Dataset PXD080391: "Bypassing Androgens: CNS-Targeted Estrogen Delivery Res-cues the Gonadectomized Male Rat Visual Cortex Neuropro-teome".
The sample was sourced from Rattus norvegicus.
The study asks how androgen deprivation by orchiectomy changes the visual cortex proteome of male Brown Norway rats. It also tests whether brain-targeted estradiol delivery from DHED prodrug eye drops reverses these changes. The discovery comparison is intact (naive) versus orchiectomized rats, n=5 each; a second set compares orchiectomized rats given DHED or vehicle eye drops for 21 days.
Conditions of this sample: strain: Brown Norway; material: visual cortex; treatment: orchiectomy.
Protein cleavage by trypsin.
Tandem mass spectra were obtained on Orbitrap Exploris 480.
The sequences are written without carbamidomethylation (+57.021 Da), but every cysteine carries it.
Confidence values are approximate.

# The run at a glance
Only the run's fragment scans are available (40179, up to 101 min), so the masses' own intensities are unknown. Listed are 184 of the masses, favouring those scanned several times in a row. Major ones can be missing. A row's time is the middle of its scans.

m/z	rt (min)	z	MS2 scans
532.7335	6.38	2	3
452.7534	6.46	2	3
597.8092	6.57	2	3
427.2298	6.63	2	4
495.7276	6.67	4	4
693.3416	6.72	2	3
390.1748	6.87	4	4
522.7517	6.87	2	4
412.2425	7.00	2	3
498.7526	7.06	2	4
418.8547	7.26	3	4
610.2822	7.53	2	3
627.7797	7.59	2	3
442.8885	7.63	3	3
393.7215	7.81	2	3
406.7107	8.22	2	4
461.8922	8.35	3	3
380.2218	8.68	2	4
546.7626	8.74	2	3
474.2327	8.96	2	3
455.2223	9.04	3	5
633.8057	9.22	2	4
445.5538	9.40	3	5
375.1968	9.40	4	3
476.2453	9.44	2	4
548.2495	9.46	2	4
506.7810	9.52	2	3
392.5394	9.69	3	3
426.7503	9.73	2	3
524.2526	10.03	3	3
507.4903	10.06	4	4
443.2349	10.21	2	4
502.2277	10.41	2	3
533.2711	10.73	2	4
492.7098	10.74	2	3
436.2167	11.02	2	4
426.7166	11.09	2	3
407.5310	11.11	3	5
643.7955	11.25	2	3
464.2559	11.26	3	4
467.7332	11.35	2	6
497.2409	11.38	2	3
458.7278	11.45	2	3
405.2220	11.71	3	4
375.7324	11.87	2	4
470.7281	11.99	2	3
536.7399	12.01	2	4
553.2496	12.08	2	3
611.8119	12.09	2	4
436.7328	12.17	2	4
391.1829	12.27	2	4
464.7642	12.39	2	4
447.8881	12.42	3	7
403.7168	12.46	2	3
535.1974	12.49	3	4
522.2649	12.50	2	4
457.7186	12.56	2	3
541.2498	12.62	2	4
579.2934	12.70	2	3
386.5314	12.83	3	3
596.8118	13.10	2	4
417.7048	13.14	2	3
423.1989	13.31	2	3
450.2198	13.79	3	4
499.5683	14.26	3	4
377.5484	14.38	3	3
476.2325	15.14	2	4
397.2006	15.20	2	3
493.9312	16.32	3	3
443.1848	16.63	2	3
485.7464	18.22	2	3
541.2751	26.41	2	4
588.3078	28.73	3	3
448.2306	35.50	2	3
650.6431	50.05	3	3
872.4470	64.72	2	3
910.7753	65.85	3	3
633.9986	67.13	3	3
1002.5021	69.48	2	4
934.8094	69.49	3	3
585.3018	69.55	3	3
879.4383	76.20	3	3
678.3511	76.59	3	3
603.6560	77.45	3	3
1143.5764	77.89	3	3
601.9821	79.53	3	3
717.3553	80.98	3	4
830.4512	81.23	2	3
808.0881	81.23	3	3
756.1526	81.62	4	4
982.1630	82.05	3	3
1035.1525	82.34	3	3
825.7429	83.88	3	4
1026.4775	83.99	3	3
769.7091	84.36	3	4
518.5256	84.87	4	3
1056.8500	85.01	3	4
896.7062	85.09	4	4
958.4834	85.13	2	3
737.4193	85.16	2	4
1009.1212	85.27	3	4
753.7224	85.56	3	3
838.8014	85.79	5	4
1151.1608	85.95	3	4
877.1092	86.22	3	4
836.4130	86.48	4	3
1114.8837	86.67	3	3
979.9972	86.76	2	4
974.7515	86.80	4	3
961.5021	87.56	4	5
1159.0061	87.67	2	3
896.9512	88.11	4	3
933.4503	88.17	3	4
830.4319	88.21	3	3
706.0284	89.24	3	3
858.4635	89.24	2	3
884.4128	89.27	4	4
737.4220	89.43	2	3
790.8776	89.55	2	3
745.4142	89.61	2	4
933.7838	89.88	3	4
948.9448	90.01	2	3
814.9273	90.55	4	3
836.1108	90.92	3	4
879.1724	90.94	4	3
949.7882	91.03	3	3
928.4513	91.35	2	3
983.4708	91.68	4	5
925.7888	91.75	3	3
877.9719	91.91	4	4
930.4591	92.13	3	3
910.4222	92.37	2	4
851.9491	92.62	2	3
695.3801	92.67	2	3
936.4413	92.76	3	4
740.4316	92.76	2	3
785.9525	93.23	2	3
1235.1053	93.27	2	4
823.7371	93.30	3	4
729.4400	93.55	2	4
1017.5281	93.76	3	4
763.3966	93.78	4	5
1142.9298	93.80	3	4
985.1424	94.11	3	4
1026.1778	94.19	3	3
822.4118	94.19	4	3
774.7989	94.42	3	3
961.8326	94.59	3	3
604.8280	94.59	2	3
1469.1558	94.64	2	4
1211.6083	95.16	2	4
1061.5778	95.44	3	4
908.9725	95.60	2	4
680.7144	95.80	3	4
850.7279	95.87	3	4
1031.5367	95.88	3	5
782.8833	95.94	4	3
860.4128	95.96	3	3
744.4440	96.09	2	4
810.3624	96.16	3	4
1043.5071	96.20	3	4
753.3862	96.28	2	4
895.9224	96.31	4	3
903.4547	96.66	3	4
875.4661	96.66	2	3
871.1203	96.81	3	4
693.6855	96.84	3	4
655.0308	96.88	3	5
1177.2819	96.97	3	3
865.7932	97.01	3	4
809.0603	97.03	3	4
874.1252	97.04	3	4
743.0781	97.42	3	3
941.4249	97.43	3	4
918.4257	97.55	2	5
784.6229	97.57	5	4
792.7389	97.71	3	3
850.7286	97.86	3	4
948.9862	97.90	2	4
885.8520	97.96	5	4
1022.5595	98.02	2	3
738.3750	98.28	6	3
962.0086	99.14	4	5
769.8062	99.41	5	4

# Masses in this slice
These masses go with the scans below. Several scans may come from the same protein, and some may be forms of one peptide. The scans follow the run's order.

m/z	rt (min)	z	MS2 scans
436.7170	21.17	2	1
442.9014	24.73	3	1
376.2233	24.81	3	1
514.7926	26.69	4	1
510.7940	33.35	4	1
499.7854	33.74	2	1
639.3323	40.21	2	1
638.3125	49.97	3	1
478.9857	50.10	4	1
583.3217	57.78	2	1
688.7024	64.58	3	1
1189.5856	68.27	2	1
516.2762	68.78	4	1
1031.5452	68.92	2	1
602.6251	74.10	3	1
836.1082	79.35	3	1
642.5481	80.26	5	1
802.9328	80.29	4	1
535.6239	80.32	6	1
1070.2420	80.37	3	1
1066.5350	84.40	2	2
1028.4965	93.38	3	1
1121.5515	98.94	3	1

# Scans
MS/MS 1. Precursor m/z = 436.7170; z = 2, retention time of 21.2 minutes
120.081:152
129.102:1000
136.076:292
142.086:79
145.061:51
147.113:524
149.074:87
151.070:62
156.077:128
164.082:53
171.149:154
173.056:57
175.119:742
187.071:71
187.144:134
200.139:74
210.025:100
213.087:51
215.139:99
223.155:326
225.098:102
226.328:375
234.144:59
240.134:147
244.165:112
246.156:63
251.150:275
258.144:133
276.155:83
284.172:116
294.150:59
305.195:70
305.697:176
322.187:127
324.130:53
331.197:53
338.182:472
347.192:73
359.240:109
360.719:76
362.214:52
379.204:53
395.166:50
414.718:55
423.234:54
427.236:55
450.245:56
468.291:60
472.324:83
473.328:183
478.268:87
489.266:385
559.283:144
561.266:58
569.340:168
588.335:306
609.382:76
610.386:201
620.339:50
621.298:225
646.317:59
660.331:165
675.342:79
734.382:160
Best candidate: DGMTALHK
Assignment confidence: probable, 90%
Next best: none found
Source protein: Isoform 7 of SH3 and multiple ankyrin repeat domains protein 2 (Shank2, Q9QX74-7) (or a close relative)
Annotated peaks:
147.113,y1+
284.172,y2+
468.291,y4+
569.340,y5+
379.204,y7++
173.056,b2+
129.102,y1-H2O+
145.061,a2+

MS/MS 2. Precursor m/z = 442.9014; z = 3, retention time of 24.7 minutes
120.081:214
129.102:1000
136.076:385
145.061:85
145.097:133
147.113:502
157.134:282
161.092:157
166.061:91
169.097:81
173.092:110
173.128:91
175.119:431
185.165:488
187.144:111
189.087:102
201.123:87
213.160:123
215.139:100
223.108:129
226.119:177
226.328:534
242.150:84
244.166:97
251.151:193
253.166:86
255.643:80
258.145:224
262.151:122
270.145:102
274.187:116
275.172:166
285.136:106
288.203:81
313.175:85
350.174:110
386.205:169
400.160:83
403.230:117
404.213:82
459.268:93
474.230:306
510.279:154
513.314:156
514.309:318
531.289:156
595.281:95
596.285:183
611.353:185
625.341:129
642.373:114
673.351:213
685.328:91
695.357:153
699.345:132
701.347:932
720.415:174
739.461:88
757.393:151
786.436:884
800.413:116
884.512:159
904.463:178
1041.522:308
Best candidate: ATLHFDQPNRK
Assignment confidence: secure, 99%
Next best: none found
Source protein: RAB11-binding protein RELCH (Relch, A0A8I5ZRA1)
Annotated peaks:
147.113,y1+
514.309,y4+
642.373,y5+
757.393,y6+
904.463,y7+
1041.522,y8+
173.092,b2+
685.328,b6+
129.102,y1-H2O+
625.341,y5-NH3+
313.175,y5-NH3++
145.097,a2+
120.081,imm. F

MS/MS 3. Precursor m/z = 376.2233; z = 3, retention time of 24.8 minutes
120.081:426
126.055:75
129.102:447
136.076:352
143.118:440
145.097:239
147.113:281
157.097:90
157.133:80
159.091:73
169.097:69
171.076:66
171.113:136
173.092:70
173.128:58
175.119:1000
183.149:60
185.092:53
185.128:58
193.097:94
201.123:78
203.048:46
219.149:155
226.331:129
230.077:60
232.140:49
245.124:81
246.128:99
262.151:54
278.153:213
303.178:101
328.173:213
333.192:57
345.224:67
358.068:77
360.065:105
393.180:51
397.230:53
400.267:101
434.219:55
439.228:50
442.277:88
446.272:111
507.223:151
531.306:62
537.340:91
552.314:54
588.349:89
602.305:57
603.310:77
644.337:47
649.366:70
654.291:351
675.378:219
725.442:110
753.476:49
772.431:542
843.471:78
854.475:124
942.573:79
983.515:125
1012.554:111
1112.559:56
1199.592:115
Best candidate: AVIAPSGVERK
Assignment confidence: secure, 99%
Next best: none found
Source protein: NADH dehydrogenase [ubiquinone] 1 beta subcomplex subunit 11, mitochondrial (Ndufb11, A6JZT7)
Annotated peaks:
147.113,y1+
588.349,y5+
675.378,y6+
772.431,y7+
843.471,y8+
171.113,b2+
129.102,y1-H2O+
143.118,a2+

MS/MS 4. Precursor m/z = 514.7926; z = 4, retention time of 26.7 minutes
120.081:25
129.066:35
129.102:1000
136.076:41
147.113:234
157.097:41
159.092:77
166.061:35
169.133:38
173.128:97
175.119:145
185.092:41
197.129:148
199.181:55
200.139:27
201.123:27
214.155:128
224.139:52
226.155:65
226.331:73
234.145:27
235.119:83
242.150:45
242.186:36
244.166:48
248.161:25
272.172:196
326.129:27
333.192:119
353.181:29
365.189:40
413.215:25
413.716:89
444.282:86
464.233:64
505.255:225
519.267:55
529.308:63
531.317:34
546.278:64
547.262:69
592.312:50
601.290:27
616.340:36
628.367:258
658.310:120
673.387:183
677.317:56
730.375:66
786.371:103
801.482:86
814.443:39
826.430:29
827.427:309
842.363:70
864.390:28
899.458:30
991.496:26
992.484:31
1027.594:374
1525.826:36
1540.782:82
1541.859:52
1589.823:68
Best candidate: IKPKPVEVQVITHHM[Oxidation]QR
Assignment confidence: probable, 90%
Next best: none found
Source protein: Actin related protein 3B (Actr3b, A0ABK0M016)
Annotated peaks:
175.119,y1+
519.267,y8++
1589.823,y13+
242.186,b2+
1525.826,y13-CH4SO+
899.458,y15-NH3++

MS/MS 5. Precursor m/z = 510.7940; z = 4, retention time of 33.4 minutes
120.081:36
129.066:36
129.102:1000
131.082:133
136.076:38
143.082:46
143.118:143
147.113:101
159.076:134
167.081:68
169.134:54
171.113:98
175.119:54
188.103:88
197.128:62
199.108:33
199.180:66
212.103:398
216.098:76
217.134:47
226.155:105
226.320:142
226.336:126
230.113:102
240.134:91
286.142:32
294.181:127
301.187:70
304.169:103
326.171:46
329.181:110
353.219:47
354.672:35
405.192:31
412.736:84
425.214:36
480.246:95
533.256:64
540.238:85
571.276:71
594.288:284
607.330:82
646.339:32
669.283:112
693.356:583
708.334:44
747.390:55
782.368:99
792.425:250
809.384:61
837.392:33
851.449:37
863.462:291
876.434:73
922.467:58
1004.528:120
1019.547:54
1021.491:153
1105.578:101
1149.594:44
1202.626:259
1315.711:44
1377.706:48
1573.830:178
Best candidate: IKPKPVEVQVITHHMQR
Assignment confidence: favoured, 75%
Next best: LKPKPIDVQVITHHMQR [outside chance, 15%]
The fragments do not clearly separate these candidates.
Source protein: Actin related protein 3B (Actr3b, A0ABK0M016), if the peptide is right
Annotated peaks (first sequence):
175.119,y1+
571.276,y4+
286.142,y4++
708.334,y5+
354.672,y5++
809.384,y6+
405.192,y6++
922.467,y7+
1149.594,y9+
1377.706,y11+
1573.830,y13+
Likely also present: GTAVVNGEFK (2+, m/z 511.27): y1+ 147.113, b2+ 159.076, b3+ 230.113, y2+ 294.181, b4+ 329.181, y4+ 480.246, y5+ 594.288, y6+ 693.356, y7+ 792.425, y8+ 863.462

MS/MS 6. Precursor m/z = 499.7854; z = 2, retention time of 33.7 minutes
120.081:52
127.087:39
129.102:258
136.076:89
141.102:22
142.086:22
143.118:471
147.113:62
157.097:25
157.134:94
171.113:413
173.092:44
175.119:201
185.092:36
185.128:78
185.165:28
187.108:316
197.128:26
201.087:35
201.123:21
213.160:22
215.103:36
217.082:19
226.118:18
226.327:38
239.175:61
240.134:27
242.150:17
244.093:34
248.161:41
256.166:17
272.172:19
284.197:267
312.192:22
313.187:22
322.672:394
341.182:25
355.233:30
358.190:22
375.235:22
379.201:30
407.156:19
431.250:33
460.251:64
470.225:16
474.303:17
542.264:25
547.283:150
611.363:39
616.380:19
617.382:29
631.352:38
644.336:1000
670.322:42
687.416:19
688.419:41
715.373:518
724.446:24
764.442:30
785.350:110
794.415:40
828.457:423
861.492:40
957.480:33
Compared with scan 3, the neutral mass is about 128.09 Da lighter. Shared peaks include that scan's b2+. Moved by the same mass: scan 3's y5+ to 460.251 (y4+ here), y6+ to 547.283 (y5+ here), y7+ to 644.336 (y6+ here), y8+ to 715.373 (y7+ here).
Best candidate: AVIAPSGVER
Assignment confidence: secure, 99%
Next best: none found
Source protein: NADH dehydrogenase [ubiquinone] 1 beta subcomplex subunit 11, mitochondrial (Ndufb11, A6JZT7)
Annotated peaks:
175.119,y1+
460.251,y4+
547.283,y5+
644.336,y6+
322.672,y6++
715.373,y7+
358.190,y7++
828.457,y8+
171.113,b2+
284.197,b3+
355.233,b4+
143.118,a2+
129.102,int(GV-CO)
157.097,int(GV)
157.134,int(IA-CO)
185.092,int(PS)
185.128,int(IA)
185.165,int(VI-CO)
213.160,int(VI)
341.182,int(PSGV)
470.225,int(PSGVE)
Likely also present: VPTDKYYGAQTVR (3+, m/z 499.93): b2+ 197.128, y3+ 375.235, y6+ 631.352, y7+ 794.415, y8+ 957.480

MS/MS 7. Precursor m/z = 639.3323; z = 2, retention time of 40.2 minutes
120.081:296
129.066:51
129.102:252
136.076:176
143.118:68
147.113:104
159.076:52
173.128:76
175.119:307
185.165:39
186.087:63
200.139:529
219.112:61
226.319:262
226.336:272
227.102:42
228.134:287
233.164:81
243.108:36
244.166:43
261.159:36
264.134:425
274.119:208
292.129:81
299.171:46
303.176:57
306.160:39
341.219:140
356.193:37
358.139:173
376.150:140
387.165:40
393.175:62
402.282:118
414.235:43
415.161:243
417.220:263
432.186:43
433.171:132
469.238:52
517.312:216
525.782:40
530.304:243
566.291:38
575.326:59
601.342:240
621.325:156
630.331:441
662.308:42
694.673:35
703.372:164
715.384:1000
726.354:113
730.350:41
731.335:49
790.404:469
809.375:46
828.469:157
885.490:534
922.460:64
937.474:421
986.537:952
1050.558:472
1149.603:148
Best candidate: QYTGINAINQR
Assignment confidence: secure, 99%
Next best: none found
Source protein: Actin related protein 3B (Actr3b, A0ABK0M016)
Annotated peaks:
175.119,y1+
303.176,y2+
417.220,y3+
530.304,y4+
601.342,y5+
715.384,y6+
828.469,y7+
885.490,y8+
986.537,y9+
1149.603,y10+
292.129,b2+
393.175,b3+
274.119,b2-H2O+
376.150,b3-NH3+
432.186,b4-H2O+
433.171,b4-NH3+
730.350,b7-H2O+
731.335,b7-NH3+
264.134,a2+
630.331,parent-H2O++
159.076,int(TG)
186.087,int(NA)
243.108,int(NQ)
299.171,int(INA)
356.193,int(INQ)
136.076,imm. Y
Likely also present: QVLFSADDRVK (2+, m/z 639.35): y1+ 147.113, b2+ 228.134, b3+ 341.219, y3+ 402.282, y4+ 517.312, y6+ 703.372, y7+ 790.404, y8+ 937.474, y9+ 1050.558

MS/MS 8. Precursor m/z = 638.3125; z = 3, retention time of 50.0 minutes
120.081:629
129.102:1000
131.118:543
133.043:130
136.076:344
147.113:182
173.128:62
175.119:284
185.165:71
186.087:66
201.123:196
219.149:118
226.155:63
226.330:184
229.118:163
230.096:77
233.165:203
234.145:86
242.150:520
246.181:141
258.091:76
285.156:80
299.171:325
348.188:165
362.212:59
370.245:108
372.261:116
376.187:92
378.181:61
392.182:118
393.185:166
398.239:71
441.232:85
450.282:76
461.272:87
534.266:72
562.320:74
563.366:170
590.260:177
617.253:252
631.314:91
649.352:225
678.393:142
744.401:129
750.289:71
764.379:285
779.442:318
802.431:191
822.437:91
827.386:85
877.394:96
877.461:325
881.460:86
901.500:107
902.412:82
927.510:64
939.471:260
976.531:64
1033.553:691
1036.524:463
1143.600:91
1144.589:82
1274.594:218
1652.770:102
Best candidate: FLKGDGSGDPCTDLFKR
Assignment confidence: secure, 99%
Next best: none found
Source protein: RCG21156 (Triap1, A6J1U8)
Annotated peaks:
175.119,y1+
450.282,y3+
563.366,y4+
678.393,y5+
779.442,y6+
939.471,y7+
1036.524,y8+
1652.770,y15+
233.165,a2+
376.187,int(DLF)
120.081,imm. F
133.043,imm. C(cam)
Likely also present: LQGVLDSTLNSK (2+, m/z 637.85): y1+ 147.113, y2+ 234.145, b2+ 242.150, b3+ 299.171, y3+ 348.188, b4+ 398.239, y4+ 461.272, y5+ 562.320, y6+ 649.352, y7+ 764.379, y8+ 877.461, b9+ 927.510, y9+ 976.531, y10+ 1033.553

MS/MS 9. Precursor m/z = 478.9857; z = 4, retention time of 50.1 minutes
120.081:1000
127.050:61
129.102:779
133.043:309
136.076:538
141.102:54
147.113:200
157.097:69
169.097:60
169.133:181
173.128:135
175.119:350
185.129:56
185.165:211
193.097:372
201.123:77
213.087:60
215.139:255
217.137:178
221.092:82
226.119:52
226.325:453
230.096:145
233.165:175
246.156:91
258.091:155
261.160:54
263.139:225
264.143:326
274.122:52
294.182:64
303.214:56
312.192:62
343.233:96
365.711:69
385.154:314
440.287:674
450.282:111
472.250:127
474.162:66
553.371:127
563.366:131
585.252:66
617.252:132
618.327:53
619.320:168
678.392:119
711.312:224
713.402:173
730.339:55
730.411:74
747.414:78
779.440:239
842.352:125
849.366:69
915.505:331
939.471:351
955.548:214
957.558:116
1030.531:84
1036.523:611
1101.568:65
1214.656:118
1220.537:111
The same neutral mass as scan 8, at another charge and at about the same time. Recurring here: scan 8's y1+, y3+, y4+, y5+, y6+, y7+ and y8+.
Best candidate: FLKGDGSGDPCTDLFKR
Assignment confidence: secure, 99%
Next best: none found
Source protein: RCG21156 (Triap1, A6J1U8)
Annotated peaks:
175.119,y1+
303.214,y2+
450.282,y3+
563.366,y4+
678.392,y5+
779.440,y6+
939.471,y7+
1036.523,y8+
261.160,b2+
618.327,b6+
233.165,a2+
474.162,int(DPCT)
120.081,imm. F
133.043,imm. C(cam)

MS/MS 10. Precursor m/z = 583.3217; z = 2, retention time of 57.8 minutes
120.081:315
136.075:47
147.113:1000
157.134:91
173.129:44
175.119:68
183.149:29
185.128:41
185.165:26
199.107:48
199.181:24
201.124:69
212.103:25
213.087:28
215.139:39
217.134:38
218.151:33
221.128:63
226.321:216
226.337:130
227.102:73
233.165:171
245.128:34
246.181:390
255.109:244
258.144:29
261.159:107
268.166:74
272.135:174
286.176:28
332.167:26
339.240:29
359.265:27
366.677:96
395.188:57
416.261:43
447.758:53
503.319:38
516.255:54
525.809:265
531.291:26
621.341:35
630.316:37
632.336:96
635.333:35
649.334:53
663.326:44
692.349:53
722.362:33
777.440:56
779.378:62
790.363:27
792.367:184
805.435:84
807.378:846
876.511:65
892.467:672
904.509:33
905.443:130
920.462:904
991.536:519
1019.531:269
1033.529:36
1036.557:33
Best candidate: DRPFFSGLVK
Assignment confidence: secure, 99%
Next best: none found
Source protein: Nucleoside diphosphate kinase A (Nme1, Q05982)
Annotated peaks:
147.113,y1+
246.181,y2+
359.265,y3+
503.319,y5+
447.758,y8++
525.809,y9++
272.135,b2+
516.255,b4+
663.326,b5+
332.167,b5++
807.378,b7+
920.462,b8+
1019.531,b9+
255.109,b2-NH3+
366.677,b6-H2O++
395.188,b7-H2O++
635.333,a5+
892.467,a8+
991.536,a9+
217.134,int(PF-CO)
245.128,int(PF)
258.144,int(SGL)
649.334,int(PFFSGL)
120.081,imm. F

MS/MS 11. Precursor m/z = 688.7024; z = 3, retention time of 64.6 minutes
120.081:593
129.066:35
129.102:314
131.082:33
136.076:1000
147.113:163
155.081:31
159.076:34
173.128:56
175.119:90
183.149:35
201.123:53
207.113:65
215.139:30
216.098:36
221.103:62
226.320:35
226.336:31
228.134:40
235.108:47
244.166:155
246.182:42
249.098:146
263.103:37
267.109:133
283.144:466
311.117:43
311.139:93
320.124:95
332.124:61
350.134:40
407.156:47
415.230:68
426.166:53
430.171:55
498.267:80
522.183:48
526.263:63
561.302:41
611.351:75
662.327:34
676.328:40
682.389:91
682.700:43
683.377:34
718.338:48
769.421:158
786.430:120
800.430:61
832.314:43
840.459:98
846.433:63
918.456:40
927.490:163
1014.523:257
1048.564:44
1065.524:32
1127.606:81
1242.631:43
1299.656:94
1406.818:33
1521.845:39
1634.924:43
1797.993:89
Best candidate: EHYIDLKDRPFFSGLVK
Assignment confidence: probable, 90%
Next best: none found
Source protein: Nucleoside diphosphate kinase A (Nme1, Q05982)
Annotated peaks:
147.113,y1+
246.182,y2+
1406.818,y12+
1521.845,y13+
1634.924,y14+
1797.993,y15+
267.109,b2+
430.171,b3+
129.102,y1-H2O+
249.098,b2-H2O+
682.700,parent-H2O+++
120.081,imm. F
136.076,imm. Y

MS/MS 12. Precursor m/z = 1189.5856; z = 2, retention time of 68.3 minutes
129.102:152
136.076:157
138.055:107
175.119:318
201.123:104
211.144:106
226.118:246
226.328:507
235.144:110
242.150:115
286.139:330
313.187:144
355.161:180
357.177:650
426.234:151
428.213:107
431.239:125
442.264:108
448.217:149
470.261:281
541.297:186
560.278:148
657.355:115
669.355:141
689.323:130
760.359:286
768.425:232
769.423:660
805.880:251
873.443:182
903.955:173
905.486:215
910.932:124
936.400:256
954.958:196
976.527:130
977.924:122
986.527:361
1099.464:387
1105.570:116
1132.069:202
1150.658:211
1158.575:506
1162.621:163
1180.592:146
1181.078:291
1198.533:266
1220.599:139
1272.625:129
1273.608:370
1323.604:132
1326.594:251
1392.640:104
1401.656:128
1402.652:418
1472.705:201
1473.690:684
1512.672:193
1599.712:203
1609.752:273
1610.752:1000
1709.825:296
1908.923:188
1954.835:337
Best candidate: none found

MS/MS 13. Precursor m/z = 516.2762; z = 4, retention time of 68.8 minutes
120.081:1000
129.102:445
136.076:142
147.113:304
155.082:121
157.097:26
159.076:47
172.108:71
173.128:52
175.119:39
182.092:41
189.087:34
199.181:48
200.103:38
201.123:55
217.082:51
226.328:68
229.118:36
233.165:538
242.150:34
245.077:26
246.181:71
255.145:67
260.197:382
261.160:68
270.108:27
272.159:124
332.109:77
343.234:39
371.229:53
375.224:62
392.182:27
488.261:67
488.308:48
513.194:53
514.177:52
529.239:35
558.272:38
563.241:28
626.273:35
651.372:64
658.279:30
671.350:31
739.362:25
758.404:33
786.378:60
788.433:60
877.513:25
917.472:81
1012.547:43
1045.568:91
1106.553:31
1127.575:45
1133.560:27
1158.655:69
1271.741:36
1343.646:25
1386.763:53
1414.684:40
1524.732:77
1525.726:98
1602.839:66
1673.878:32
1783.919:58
Best candidate: FIQASEDLLKEHYIDLK
Assignment confidence: secure, 99%
Next best: none found
Source protein: Nucleoside diphosphate kinase A (Nme1, Q05982)
Annotated peaks:
147.113,y1+
260.197,y2+
375.224,y3+
488.308,y4+
651.372,y5+
788.433,y6+
917.472,y7+
1045.568,y8+
1158.655,y9+
1271.741,y10+
1386.763,y11+
758.404,y12++
1602.839,y13+
1673.878,y14+
261.160,b2+
129.102,y1-H2O+
1783.919,y15-H2O+
233.165,a2+
159.076,int(AS)
172.108,int(QA-CO)
189.087,int(SE-CO)
200.103,int(QA)
201.123,int(DL-CO)
217.082,int(SE)
229.118,int(DL)
242.150,int(IQ)
245.077,int(ED)
332.109,int(SED)
371.229,int(LKE)
392.182,int(YID)
529.239,int(HYID)
120.081,imm. F
136.076,imm. Y

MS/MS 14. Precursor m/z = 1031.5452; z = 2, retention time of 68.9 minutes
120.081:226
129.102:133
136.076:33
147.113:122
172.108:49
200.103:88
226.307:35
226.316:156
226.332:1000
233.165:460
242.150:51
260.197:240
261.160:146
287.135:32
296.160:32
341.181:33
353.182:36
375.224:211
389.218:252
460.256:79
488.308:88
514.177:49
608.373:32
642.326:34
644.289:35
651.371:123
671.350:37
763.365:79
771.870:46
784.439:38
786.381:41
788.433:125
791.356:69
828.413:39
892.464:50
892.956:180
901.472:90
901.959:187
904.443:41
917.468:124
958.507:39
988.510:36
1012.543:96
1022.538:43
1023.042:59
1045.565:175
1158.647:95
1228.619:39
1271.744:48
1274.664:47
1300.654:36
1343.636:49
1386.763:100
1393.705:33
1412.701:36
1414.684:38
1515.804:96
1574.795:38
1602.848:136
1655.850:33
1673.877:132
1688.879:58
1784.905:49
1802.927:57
Same neutral mass as scan 13, in a different charge state and at about the same time. Shared peaks include scan 13's y6+, y7+, y8+, y9+, y10+, y11+, y13+ and y14+.
Best candidate: FIQASEDLLKEHYIDLK
Assignment confidence: secure, 99%
Next best: none found
Source protein: Nucleoside diphosphate kinase A (Nme1, Q05982)
Annotated peaks:
147.113,y1+
260.197,y2+
375.224,y3+
488.308,y4+
651.371,y5+
788.433,y6+
917.468,y7+
1045.565,y8+
1158.647,y9+
1271.744,y10+
1386.763,y11+
1515.804,y12+
1602.848,y13+
1673.877,y14+
901.472,y15++
261.160,b2+
389.218,b3+
460.256,b4+
791.356,b7+
904.443,b8+
1274.664,b11+
1574.795,b13+
901.959,b15++
958.507,b16++
129.102,y1-H2O+
1655.850,y14-H2O+
892.464,y15-H2O++
1393.705,b12-H2O+
1784.905,b15-H2O+
892.956,b15-H2O++
233.165,a2+
763.365,a7+
1022.538,parent-H2O++
1023.042,parent-NH3++
172.108,int(QA-CO)
200.103,int(QA)
242.150,int(IQ)
287.135,int(QAS)
120.081,imm. F
136.076,imm. Y

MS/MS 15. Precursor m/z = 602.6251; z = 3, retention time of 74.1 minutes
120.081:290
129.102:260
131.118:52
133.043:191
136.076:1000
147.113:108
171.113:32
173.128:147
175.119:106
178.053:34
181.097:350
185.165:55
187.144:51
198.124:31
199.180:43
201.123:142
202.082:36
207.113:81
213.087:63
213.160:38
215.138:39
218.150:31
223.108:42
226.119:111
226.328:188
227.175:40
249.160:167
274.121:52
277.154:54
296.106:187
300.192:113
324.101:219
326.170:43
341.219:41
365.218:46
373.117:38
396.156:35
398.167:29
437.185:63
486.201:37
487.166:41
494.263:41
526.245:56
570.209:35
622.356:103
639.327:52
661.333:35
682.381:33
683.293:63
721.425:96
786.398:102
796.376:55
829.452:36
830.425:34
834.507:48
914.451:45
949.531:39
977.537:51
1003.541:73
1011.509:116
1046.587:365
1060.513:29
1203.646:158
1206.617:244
Best candidate: YCYICPDIVKEFAK
Assignment confidence: secure, 99%
Next best: none found
Source protein: Actin related protein 3B (Actr3b, A0ABK0M016)
Annotated peaks:
147.113,y1+
218.150,y2+
365.218,y3+
494.263,y4+
622.356,y5+
721.425,y6+
834.507,y7+
949.531,y8+
1046.587,y9+
1206.617,y10+
324.101,b2+
487.166,b3+
129.102,y1-H2O+
201.123,y2-NH3+
296.106,a2+
185.165,int(IV-CO)
213.087,int(PD)
213.160,int(IV)
249.160,int(YI-CO)
274.121,int(IC)
277.154,int(YI)
326.170,int(PDI)
373.117,int(CPD)
437.185,int(CYI)
486.201,int(ICPD)
682.381,int(PDIVKE)
120.081,imm. F
133.043,imm. C(cam)
136.076,imm. Y

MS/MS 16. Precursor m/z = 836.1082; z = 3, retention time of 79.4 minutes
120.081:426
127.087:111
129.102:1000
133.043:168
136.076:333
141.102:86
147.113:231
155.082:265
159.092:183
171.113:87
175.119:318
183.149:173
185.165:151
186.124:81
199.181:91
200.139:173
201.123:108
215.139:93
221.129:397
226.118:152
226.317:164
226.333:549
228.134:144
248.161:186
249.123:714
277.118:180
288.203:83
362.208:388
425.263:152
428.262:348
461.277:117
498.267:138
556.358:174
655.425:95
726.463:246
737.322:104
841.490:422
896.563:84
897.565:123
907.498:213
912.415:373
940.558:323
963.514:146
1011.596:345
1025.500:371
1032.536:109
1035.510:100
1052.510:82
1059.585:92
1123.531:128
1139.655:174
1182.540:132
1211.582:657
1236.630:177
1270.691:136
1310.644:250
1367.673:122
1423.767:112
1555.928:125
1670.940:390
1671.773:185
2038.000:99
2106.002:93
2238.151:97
Best candidate: KLVQTTYECLMQAVDAVKPGVR
Assignment confidence: secure, 99%
Next best: none found
Source protein: Methionine aminopeptidase (Metap1, D3ZE72)
Annotated peaks:
175.119,y1+
428.262,y4+
556.358,y5+
655.425,y6+
726.463,y7+
841.490,y8+
940.558,y9+
1011.596,y10+
1139.655,y11+
1270.691,y12+
2038.000,y18+
963.514,b8+
1236.630,b10+
1367.673,b11+
133.043,imm. C(cam)
136.076,imm. Y

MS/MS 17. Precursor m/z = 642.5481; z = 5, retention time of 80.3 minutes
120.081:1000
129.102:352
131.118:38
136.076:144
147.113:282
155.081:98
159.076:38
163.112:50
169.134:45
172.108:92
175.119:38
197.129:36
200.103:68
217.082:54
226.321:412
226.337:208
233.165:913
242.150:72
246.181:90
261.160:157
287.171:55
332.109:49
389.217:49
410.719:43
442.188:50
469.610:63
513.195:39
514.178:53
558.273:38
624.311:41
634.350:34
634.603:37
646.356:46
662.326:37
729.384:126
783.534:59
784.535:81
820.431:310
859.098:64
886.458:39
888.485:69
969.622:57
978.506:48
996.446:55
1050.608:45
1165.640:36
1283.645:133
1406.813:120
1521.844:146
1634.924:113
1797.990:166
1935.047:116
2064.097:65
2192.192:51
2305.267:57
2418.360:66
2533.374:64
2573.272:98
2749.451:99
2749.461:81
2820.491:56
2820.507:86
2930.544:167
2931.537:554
Compared with scan 11, this peptide measures about 1144.62 Da heavier. Recurring here: that scan's y1+, y2+, y12+, y13+, y14+ and y15+.
Best candidate: FIQASEDLLKEHYIDLKDRPFFSGLVK
Assignment confidence: secure, 99%
Next best: none found
Source protein: Nucleoside diphosphate kinase A (Nme1, Q05982)
Annotated peaks:
147.113,y1+
246.181,y2+
1050.608,y9+
1165.640,y10+
1406.813,y12+
469.610,y12+++
1521.844,y13+
1634.924,y14+
1797.990,y15+
1935.047,y16+
2064.097,y17+
2192.192,y18+
2305.267,y19+
2418.360,y20+
2533.374,y21+
2749.451,y23+
2820.491,y24+
261.160,b2+
389.217,b3+
129.102,y1-H2O+
2930.544,y25-H2O+
2931.537,y25-NH3+
233.165,a2+
159.076,int(AS)
172.108,int(QA-CO)
200.103,int(QA)
217.082,int(SE)
242.150,int(IQ)
332.109,int(SED)
120.081,imm. F
136.076,imm. Y

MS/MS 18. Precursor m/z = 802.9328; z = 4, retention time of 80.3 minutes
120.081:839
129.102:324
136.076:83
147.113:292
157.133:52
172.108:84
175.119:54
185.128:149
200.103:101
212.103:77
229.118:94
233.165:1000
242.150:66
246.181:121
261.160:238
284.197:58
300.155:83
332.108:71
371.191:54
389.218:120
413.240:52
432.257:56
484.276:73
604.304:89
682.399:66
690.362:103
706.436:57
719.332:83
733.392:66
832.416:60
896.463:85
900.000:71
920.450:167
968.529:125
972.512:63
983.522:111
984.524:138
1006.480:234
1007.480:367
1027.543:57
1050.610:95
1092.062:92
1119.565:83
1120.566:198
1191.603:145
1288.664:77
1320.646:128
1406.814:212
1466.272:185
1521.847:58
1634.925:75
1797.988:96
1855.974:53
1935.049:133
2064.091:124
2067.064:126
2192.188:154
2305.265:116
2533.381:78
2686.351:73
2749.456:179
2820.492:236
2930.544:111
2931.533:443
Same neutral mass as scan 17, at another charge and at about the same time. Recurring here: that scan's y15+, y16+, y17+, y18+, y19+, y21+, y23+ and y24+.
Best candidate: FIQASEDLLKEHYIDLKDRPFFSGLVK
Assignment confidence: secure, 99%
Next best: none found
Source protein: Nucleoside diphosphate kinase A (Nme1, Q05982)
Annotated peaks:
147.113,y1+
246.181,y2+
1050.610,y9+
1406.814,y12+
1521.847,y13+
1634.925,y14+
1797.988,y15+
1935.049,y16+
2064.091,y17+
2192.188,y18+
2305.265,y19+
2533.381,y21+
2749.456,y23+
2820.492,y24+
983.522,y25+++
261.160,b2+
389.218,b3+
129.102,y1-H2O+
2930.544,y25-H2O+
2931.533,y25-NH3+
1466.272,y25-NH3++
233.165,a2+
172.108,int(QA-CO)
200.103,int(QA)
229.118,int(DL)
242.150,int(IQ)
332.108,int(SED)
120.081,imm. F
136.076,imm. Y
Likely also present: LAVEALSSLDGDLSGR (2+, m/z 801.92): y1+ 175.119, b2+ 185.128, b3+ 284.197, b4+ 413.240, y4+ 432.257, b5+ 484.276, y6+ 604.304, y7+ 719.332, y8+ 832.416, y10+ 1006.480, y11+ 1119.565

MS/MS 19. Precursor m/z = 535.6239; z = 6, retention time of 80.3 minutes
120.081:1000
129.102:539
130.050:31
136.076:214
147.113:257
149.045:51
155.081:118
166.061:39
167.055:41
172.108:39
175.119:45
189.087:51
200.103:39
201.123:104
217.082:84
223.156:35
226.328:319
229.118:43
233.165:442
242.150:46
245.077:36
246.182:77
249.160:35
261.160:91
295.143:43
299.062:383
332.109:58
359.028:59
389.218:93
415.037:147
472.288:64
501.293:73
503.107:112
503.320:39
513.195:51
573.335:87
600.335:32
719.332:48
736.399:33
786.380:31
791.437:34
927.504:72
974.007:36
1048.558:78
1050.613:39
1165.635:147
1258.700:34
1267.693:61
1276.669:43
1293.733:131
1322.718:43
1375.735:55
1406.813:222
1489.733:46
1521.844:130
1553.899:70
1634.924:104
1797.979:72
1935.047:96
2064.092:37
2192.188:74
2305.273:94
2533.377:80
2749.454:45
Same neutral mass as scan 18, at another charge and at about the same time. Recurring here: that scan's y14+, y15+, y16+, y17+, y18+, y19+, y21+ and y23+.
Best candidate: FIQASEDLLKEHYIDLKDRPFFSGLVK
Assignment confidence: secure, 99%
Next best: none found
Source protein: Nucleoside diphosphate kinase A (Nme1, Q05982)
Annotated peaks:
147.113,y1+
246.182,y2+
503.320,y5+
1050.613,y9+
1165.635,y10+
1293.733,y11+
1406.813,y12+
1521.844,y13+
1634.924,y14+
1797.979,y15+
1935.047,y16+
2064.092,y17+
2192.188,y18+
2305.273,y19+
2533.377,y21+
2749.454,y23+
261.160,b2+
389.218,b3+
129.102,y1-H2O+
1322.718,y22-H2O++
233.165,a2+
172.108,int(QA-CO)
189.087,int(SE-CO)
200.103,int(QA)
201.123,int(DL-CO)
217.082,int(SE)
229.118,int(DL)
242.150,int(IQ)
245.077,int(ED)
295.143,int(FF)
332.109,int(SED)
120.081,imm. F
136.076,imm. Y

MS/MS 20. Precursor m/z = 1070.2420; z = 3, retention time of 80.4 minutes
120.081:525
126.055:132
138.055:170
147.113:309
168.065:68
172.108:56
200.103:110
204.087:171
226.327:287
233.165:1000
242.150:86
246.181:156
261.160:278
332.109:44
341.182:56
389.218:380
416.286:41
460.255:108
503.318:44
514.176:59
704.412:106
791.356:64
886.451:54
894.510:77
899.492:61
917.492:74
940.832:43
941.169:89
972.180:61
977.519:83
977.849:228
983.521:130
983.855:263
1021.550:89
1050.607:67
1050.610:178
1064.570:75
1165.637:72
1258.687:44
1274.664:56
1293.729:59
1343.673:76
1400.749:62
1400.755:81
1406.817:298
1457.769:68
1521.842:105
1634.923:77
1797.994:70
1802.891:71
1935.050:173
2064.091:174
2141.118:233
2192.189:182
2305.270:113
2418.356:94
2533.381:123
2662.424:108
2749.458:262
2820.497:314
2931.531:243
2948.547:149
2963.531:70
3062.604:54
The same neutral mass as scan 17, at another charge and at about the same time. Shared peaks include scan 17's y16+, y17+, y18+, y19+, y20+, y21+, y23+ and y24+.
Best candidate: FIQASEDLLKEHYIDLKDRPFFSGLVK
Assignment confidence: secure, 99%
Next best: none found
Source protein: Nucleoside diphosphate kinase A (Nme1, Q05982)
Annotated peaks:
147.113,y1+
246.181,y2+
416.286,y4+
503.318,y5+
894.510,y8+
1050.610,y9+
1165.637,y10+
1293.729,y11+
1406.817,y12+
1521.842,y13+
1634.923,y14+
1797.994,y15+
899.492,y15++
1935.050,y16+
2064.091,y17+
2192.189,y18+
2305.270,y19+
2418.356,y20+
2533.381,y21+
2662.424,y22+
2749.458,y23+
2820.497,y24+
940.832,y24+++
2948.547,y25+
983.521,y25+++
261.160,b2+
389.218,b3+
460.255,b4+
791.356,b7+
1274.664,b11+
1802.891,b15+
2963.531,b25+
3062.604,b26+
1258.687,y21-NH3++
2931.531,y25-NH3+
233.165,a2+
1064.570,parent-NH3+++
172.108,int(QA-CO)
200.103,int(QA)
242.150,int(IQ)
332.109,int(SED)
120.081,imm. F
941.169,y24+++ M+1
983.855,y25+++ M+1

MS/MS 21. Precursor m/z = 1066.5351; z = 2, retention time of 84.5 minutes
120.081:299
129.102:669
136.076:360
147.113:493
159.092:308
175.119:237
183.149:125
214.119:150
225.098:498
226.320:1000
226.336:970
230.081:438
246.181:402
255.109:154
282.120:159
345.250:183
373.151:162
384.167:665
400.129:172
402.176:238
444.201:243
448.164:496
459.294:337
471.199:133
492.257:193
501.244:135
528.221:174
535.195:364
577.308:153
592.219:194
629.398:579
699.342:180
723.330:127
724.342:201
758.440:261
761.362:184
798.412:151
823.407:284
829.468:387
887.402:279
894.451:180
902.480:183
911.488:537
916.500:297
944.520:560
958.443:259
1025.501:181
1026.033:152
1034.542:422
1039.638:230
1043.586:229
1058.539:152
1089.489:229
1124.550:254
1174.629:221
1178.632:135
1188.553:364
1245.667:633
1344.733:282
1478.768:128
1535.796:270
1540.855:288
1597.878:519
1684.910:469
Best candidate: YM[Oxidation]HSGPVVAMVWEGLNVVK
Assignment confidence: secure, 99%
Next best: none found
Source protein: Nucleoside diphosphate kinase A (Nme1, Q05982)
Annotated peaks:
147.113,y1+
246.181,y2+
345.250,y3+
459.294,y4+
629.398,y6+
758.440,y7+
944.520,y8+
1043.586,y9+
1174.629,y10+
1245.667,y11+
1344.733,y12+
1540.855,y14+
1597.878,y15+
1684.910,y16+
911.488,y17++
448.164,b3+
535.195,b4+
592.219,b5+
887.402,b8+
958.443,b9+
1089.489,b10+
1188.553,b11+
129.102,y1-H2O+
902.480,y17-H2O++
384.167,b3-CH4SO+
471.199,b4-CH4SO+
528.221,b5-CH4SO+
724.342,b7-CH4SO+
823.407,b8-CH4SO+
894.451,b9-CH4SO+
1124.550,b11-CH4SO+
1034.542,parent-CH4SO++
214.119,int(NV)
225.098,int(HS)
282.120,int(HSG)
373.151,int(WEG)
136.076,imm. Y
159.092,imm. W

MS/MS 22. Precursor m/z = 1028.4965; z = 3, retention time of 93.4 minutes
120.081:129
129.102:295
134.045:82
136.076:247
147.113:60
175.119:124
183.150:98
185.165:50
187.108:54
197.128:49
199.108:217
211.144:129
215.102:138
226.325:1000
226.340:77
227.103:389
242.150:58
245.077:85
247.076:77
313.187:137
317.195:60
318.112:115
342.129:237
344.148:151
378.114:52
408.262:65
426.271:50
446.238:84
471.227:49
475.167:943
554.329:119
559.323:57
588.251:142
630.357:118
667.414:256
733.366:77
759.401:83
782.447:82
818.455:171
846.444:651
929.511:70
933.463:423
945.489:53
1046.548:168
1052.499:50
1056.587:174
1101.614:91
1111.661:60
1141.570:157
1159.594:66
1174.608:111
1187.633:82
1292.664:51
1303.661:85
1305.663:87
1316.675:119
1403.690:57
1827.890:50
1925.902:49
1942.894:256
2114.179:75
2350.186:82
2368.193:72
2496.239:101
Best candidate: YRELNGLPIMESNYFDPSKIQLPEDD
Assignment confidence: secure, 99%
Next best: none found
Source protein: NADH dehydrogenase [ubiquinone] 1 beta subcomplex subunit 11, mitochondrial (Ndufb11, A6JZT7)
Annotated peaks:
134.045,y1+
378.114,y3+
475.167,y4+
588.251,y5+
1141.570,y10+
733.366,b6+
846.444,b7+
1056.587,b9+
1187.633,b10+
1316.675,b11+
1403.690,b12+
1827.890,b15+
1942.894,b16+
2368.193,b20+
2496.239,b21+
1925.902,b16-NH3+
2350.186,b20-H2O+
818.455,a7+
313.187,int(PSK)
342.129,int(PED)
426.271,int(PSKI)
471.227,int(PIME)
554.329,int(PSKIQ)
667.414,int(PSKIQL)
120.081,imm. F
136.076,imm. Y

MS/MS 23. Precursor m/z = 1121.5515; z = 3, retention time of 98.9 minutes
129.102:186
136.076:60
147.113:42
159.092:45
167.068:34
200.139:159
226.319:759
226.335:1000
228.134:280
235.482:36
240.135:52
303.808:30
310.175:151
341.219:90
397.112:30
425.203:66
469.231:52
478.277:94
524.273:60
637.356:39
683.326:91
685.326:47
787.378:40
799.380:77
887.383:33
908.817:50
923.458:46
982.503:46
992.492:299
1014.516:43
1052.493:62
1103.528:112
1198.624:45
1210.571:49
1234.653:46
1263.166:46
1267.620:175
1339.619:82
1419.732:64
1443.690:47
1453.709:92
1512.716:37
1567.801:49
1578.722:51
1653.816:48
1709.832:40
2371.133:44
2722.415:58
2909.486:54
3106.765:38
Best candidate: NIIHGSDSVESAEKEISLWFQPEELVDYK
Assignment confidence: secure, 99%
Next best: none found
Source protein: Nucleoside diphosphate kinase A (Nme1, Q05982)
Annotated peaks:
147.113,y1+
310.175,y2+
425.203,y3+
524.273,y4+
637.356,y5+
992.492,y8+
1267.620,y10+
1453.709,y11+
1653.816,y13+
228.134,b2+
341.219,b3+
478.277,b4+
923.458,b9+
1052.493,b10+
1210.571,b12+
1339.619,b13+
1709.832,b16+
129.102,y1-H2O+
1103.528,y9-NH3+
200.139,a2+
469.231,int(PEEL)
683.326,int(PEELVD)
136.076,imm. Y
159.092,imm. W

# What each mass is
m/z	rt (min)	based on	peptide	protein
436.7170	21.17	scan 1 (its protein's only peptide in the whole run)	DGMTALHK	Shank2 (or a close relative) (rests on one peptide)
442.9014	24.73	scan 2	ATLHFDQPNRK	Relch
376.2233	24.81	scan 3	AVIAPSGVERK	Ndufb11
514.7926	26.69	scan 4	IKPKPVEVQVITHHM[Oxidation]QR	Actr3b
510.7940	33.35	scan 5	IKPKPVEVQVITHHMQR (uncertain)	Actr3b, if the peptide is right
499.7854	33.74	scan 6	AVIAPSGVER	Ndufb11
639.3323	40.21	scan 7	QYTGINAINQR	Actr3b
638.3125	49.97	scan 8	FLKGDGSGDPCTDLFKR	Triap1
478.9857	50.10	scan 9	FLKGDGSGDPCTDLFKR	Triap1
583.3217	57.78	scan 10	DRPFFSGLVK	Nme1
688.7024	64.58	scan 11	EHYIDLKDRPFFSGLVK	Nme1
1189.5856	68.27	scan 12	unassigned	-
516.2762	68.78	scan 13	FIQASEDLLKEHYIDLK	Nme1
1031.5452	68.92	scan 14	FIQASEDLLKEHYIDLK	Nme1
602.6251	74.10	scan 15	YCYICPDIVKEFAK	Actr3b
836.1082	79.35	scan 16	KLVQTTYECLMQAVDAVKPGVR	Metap1
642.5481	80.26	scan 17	FIQASEDLLKEHYIDLKDRPFFSGLVK	Nme1
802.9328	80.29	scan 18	FIQASEDLLKEHYIDLKDRPFFSGLVK	Nme1
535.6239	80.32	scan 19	FIQASEDLLKEHYIDLKDRPFFSGLVK	Nme1
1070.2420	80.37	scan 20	FIQASEDLLKEHYIDLKDRPFFSGLVK	Nme1
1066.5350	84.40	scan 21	YM[Oxidation]HSGPVVAMVWEGLNVVK	Nme1
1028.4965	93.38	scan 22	YRELNGLPIMESNYFDPSKIQLPEDD	Ndufb11
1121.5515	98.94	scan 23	NIIHGSDSVESAEKEISLWFQPEELVDYK	Nme1

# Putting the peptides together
- Scans 3, 6 and 22: 3 peptides of NADH dehydrogenase [ubiquinone] 1 beta subcomplex subunit 11, mitochondrial (Ndufb11, A6JZT7). These scans cover residues 34-44 and 126-151 of its 151 residues.
- Scans 4, 7 and 15: 3 peptides of Actin related protein 3B (Actr3b, A0ABK0M016). These scans cover residues 259-272, 283-293 and 386-402 of its 446 residues. Scan 5 may belong here too.
- Scans 10, 11, 13, 14, 17, 18, 19, 20, 21 and 23: 6 peptides of Nucleoside diphosphate kinase A (Nme1, Q05982). These scans cover residues 40-85 and 115-143 of its 152 residues.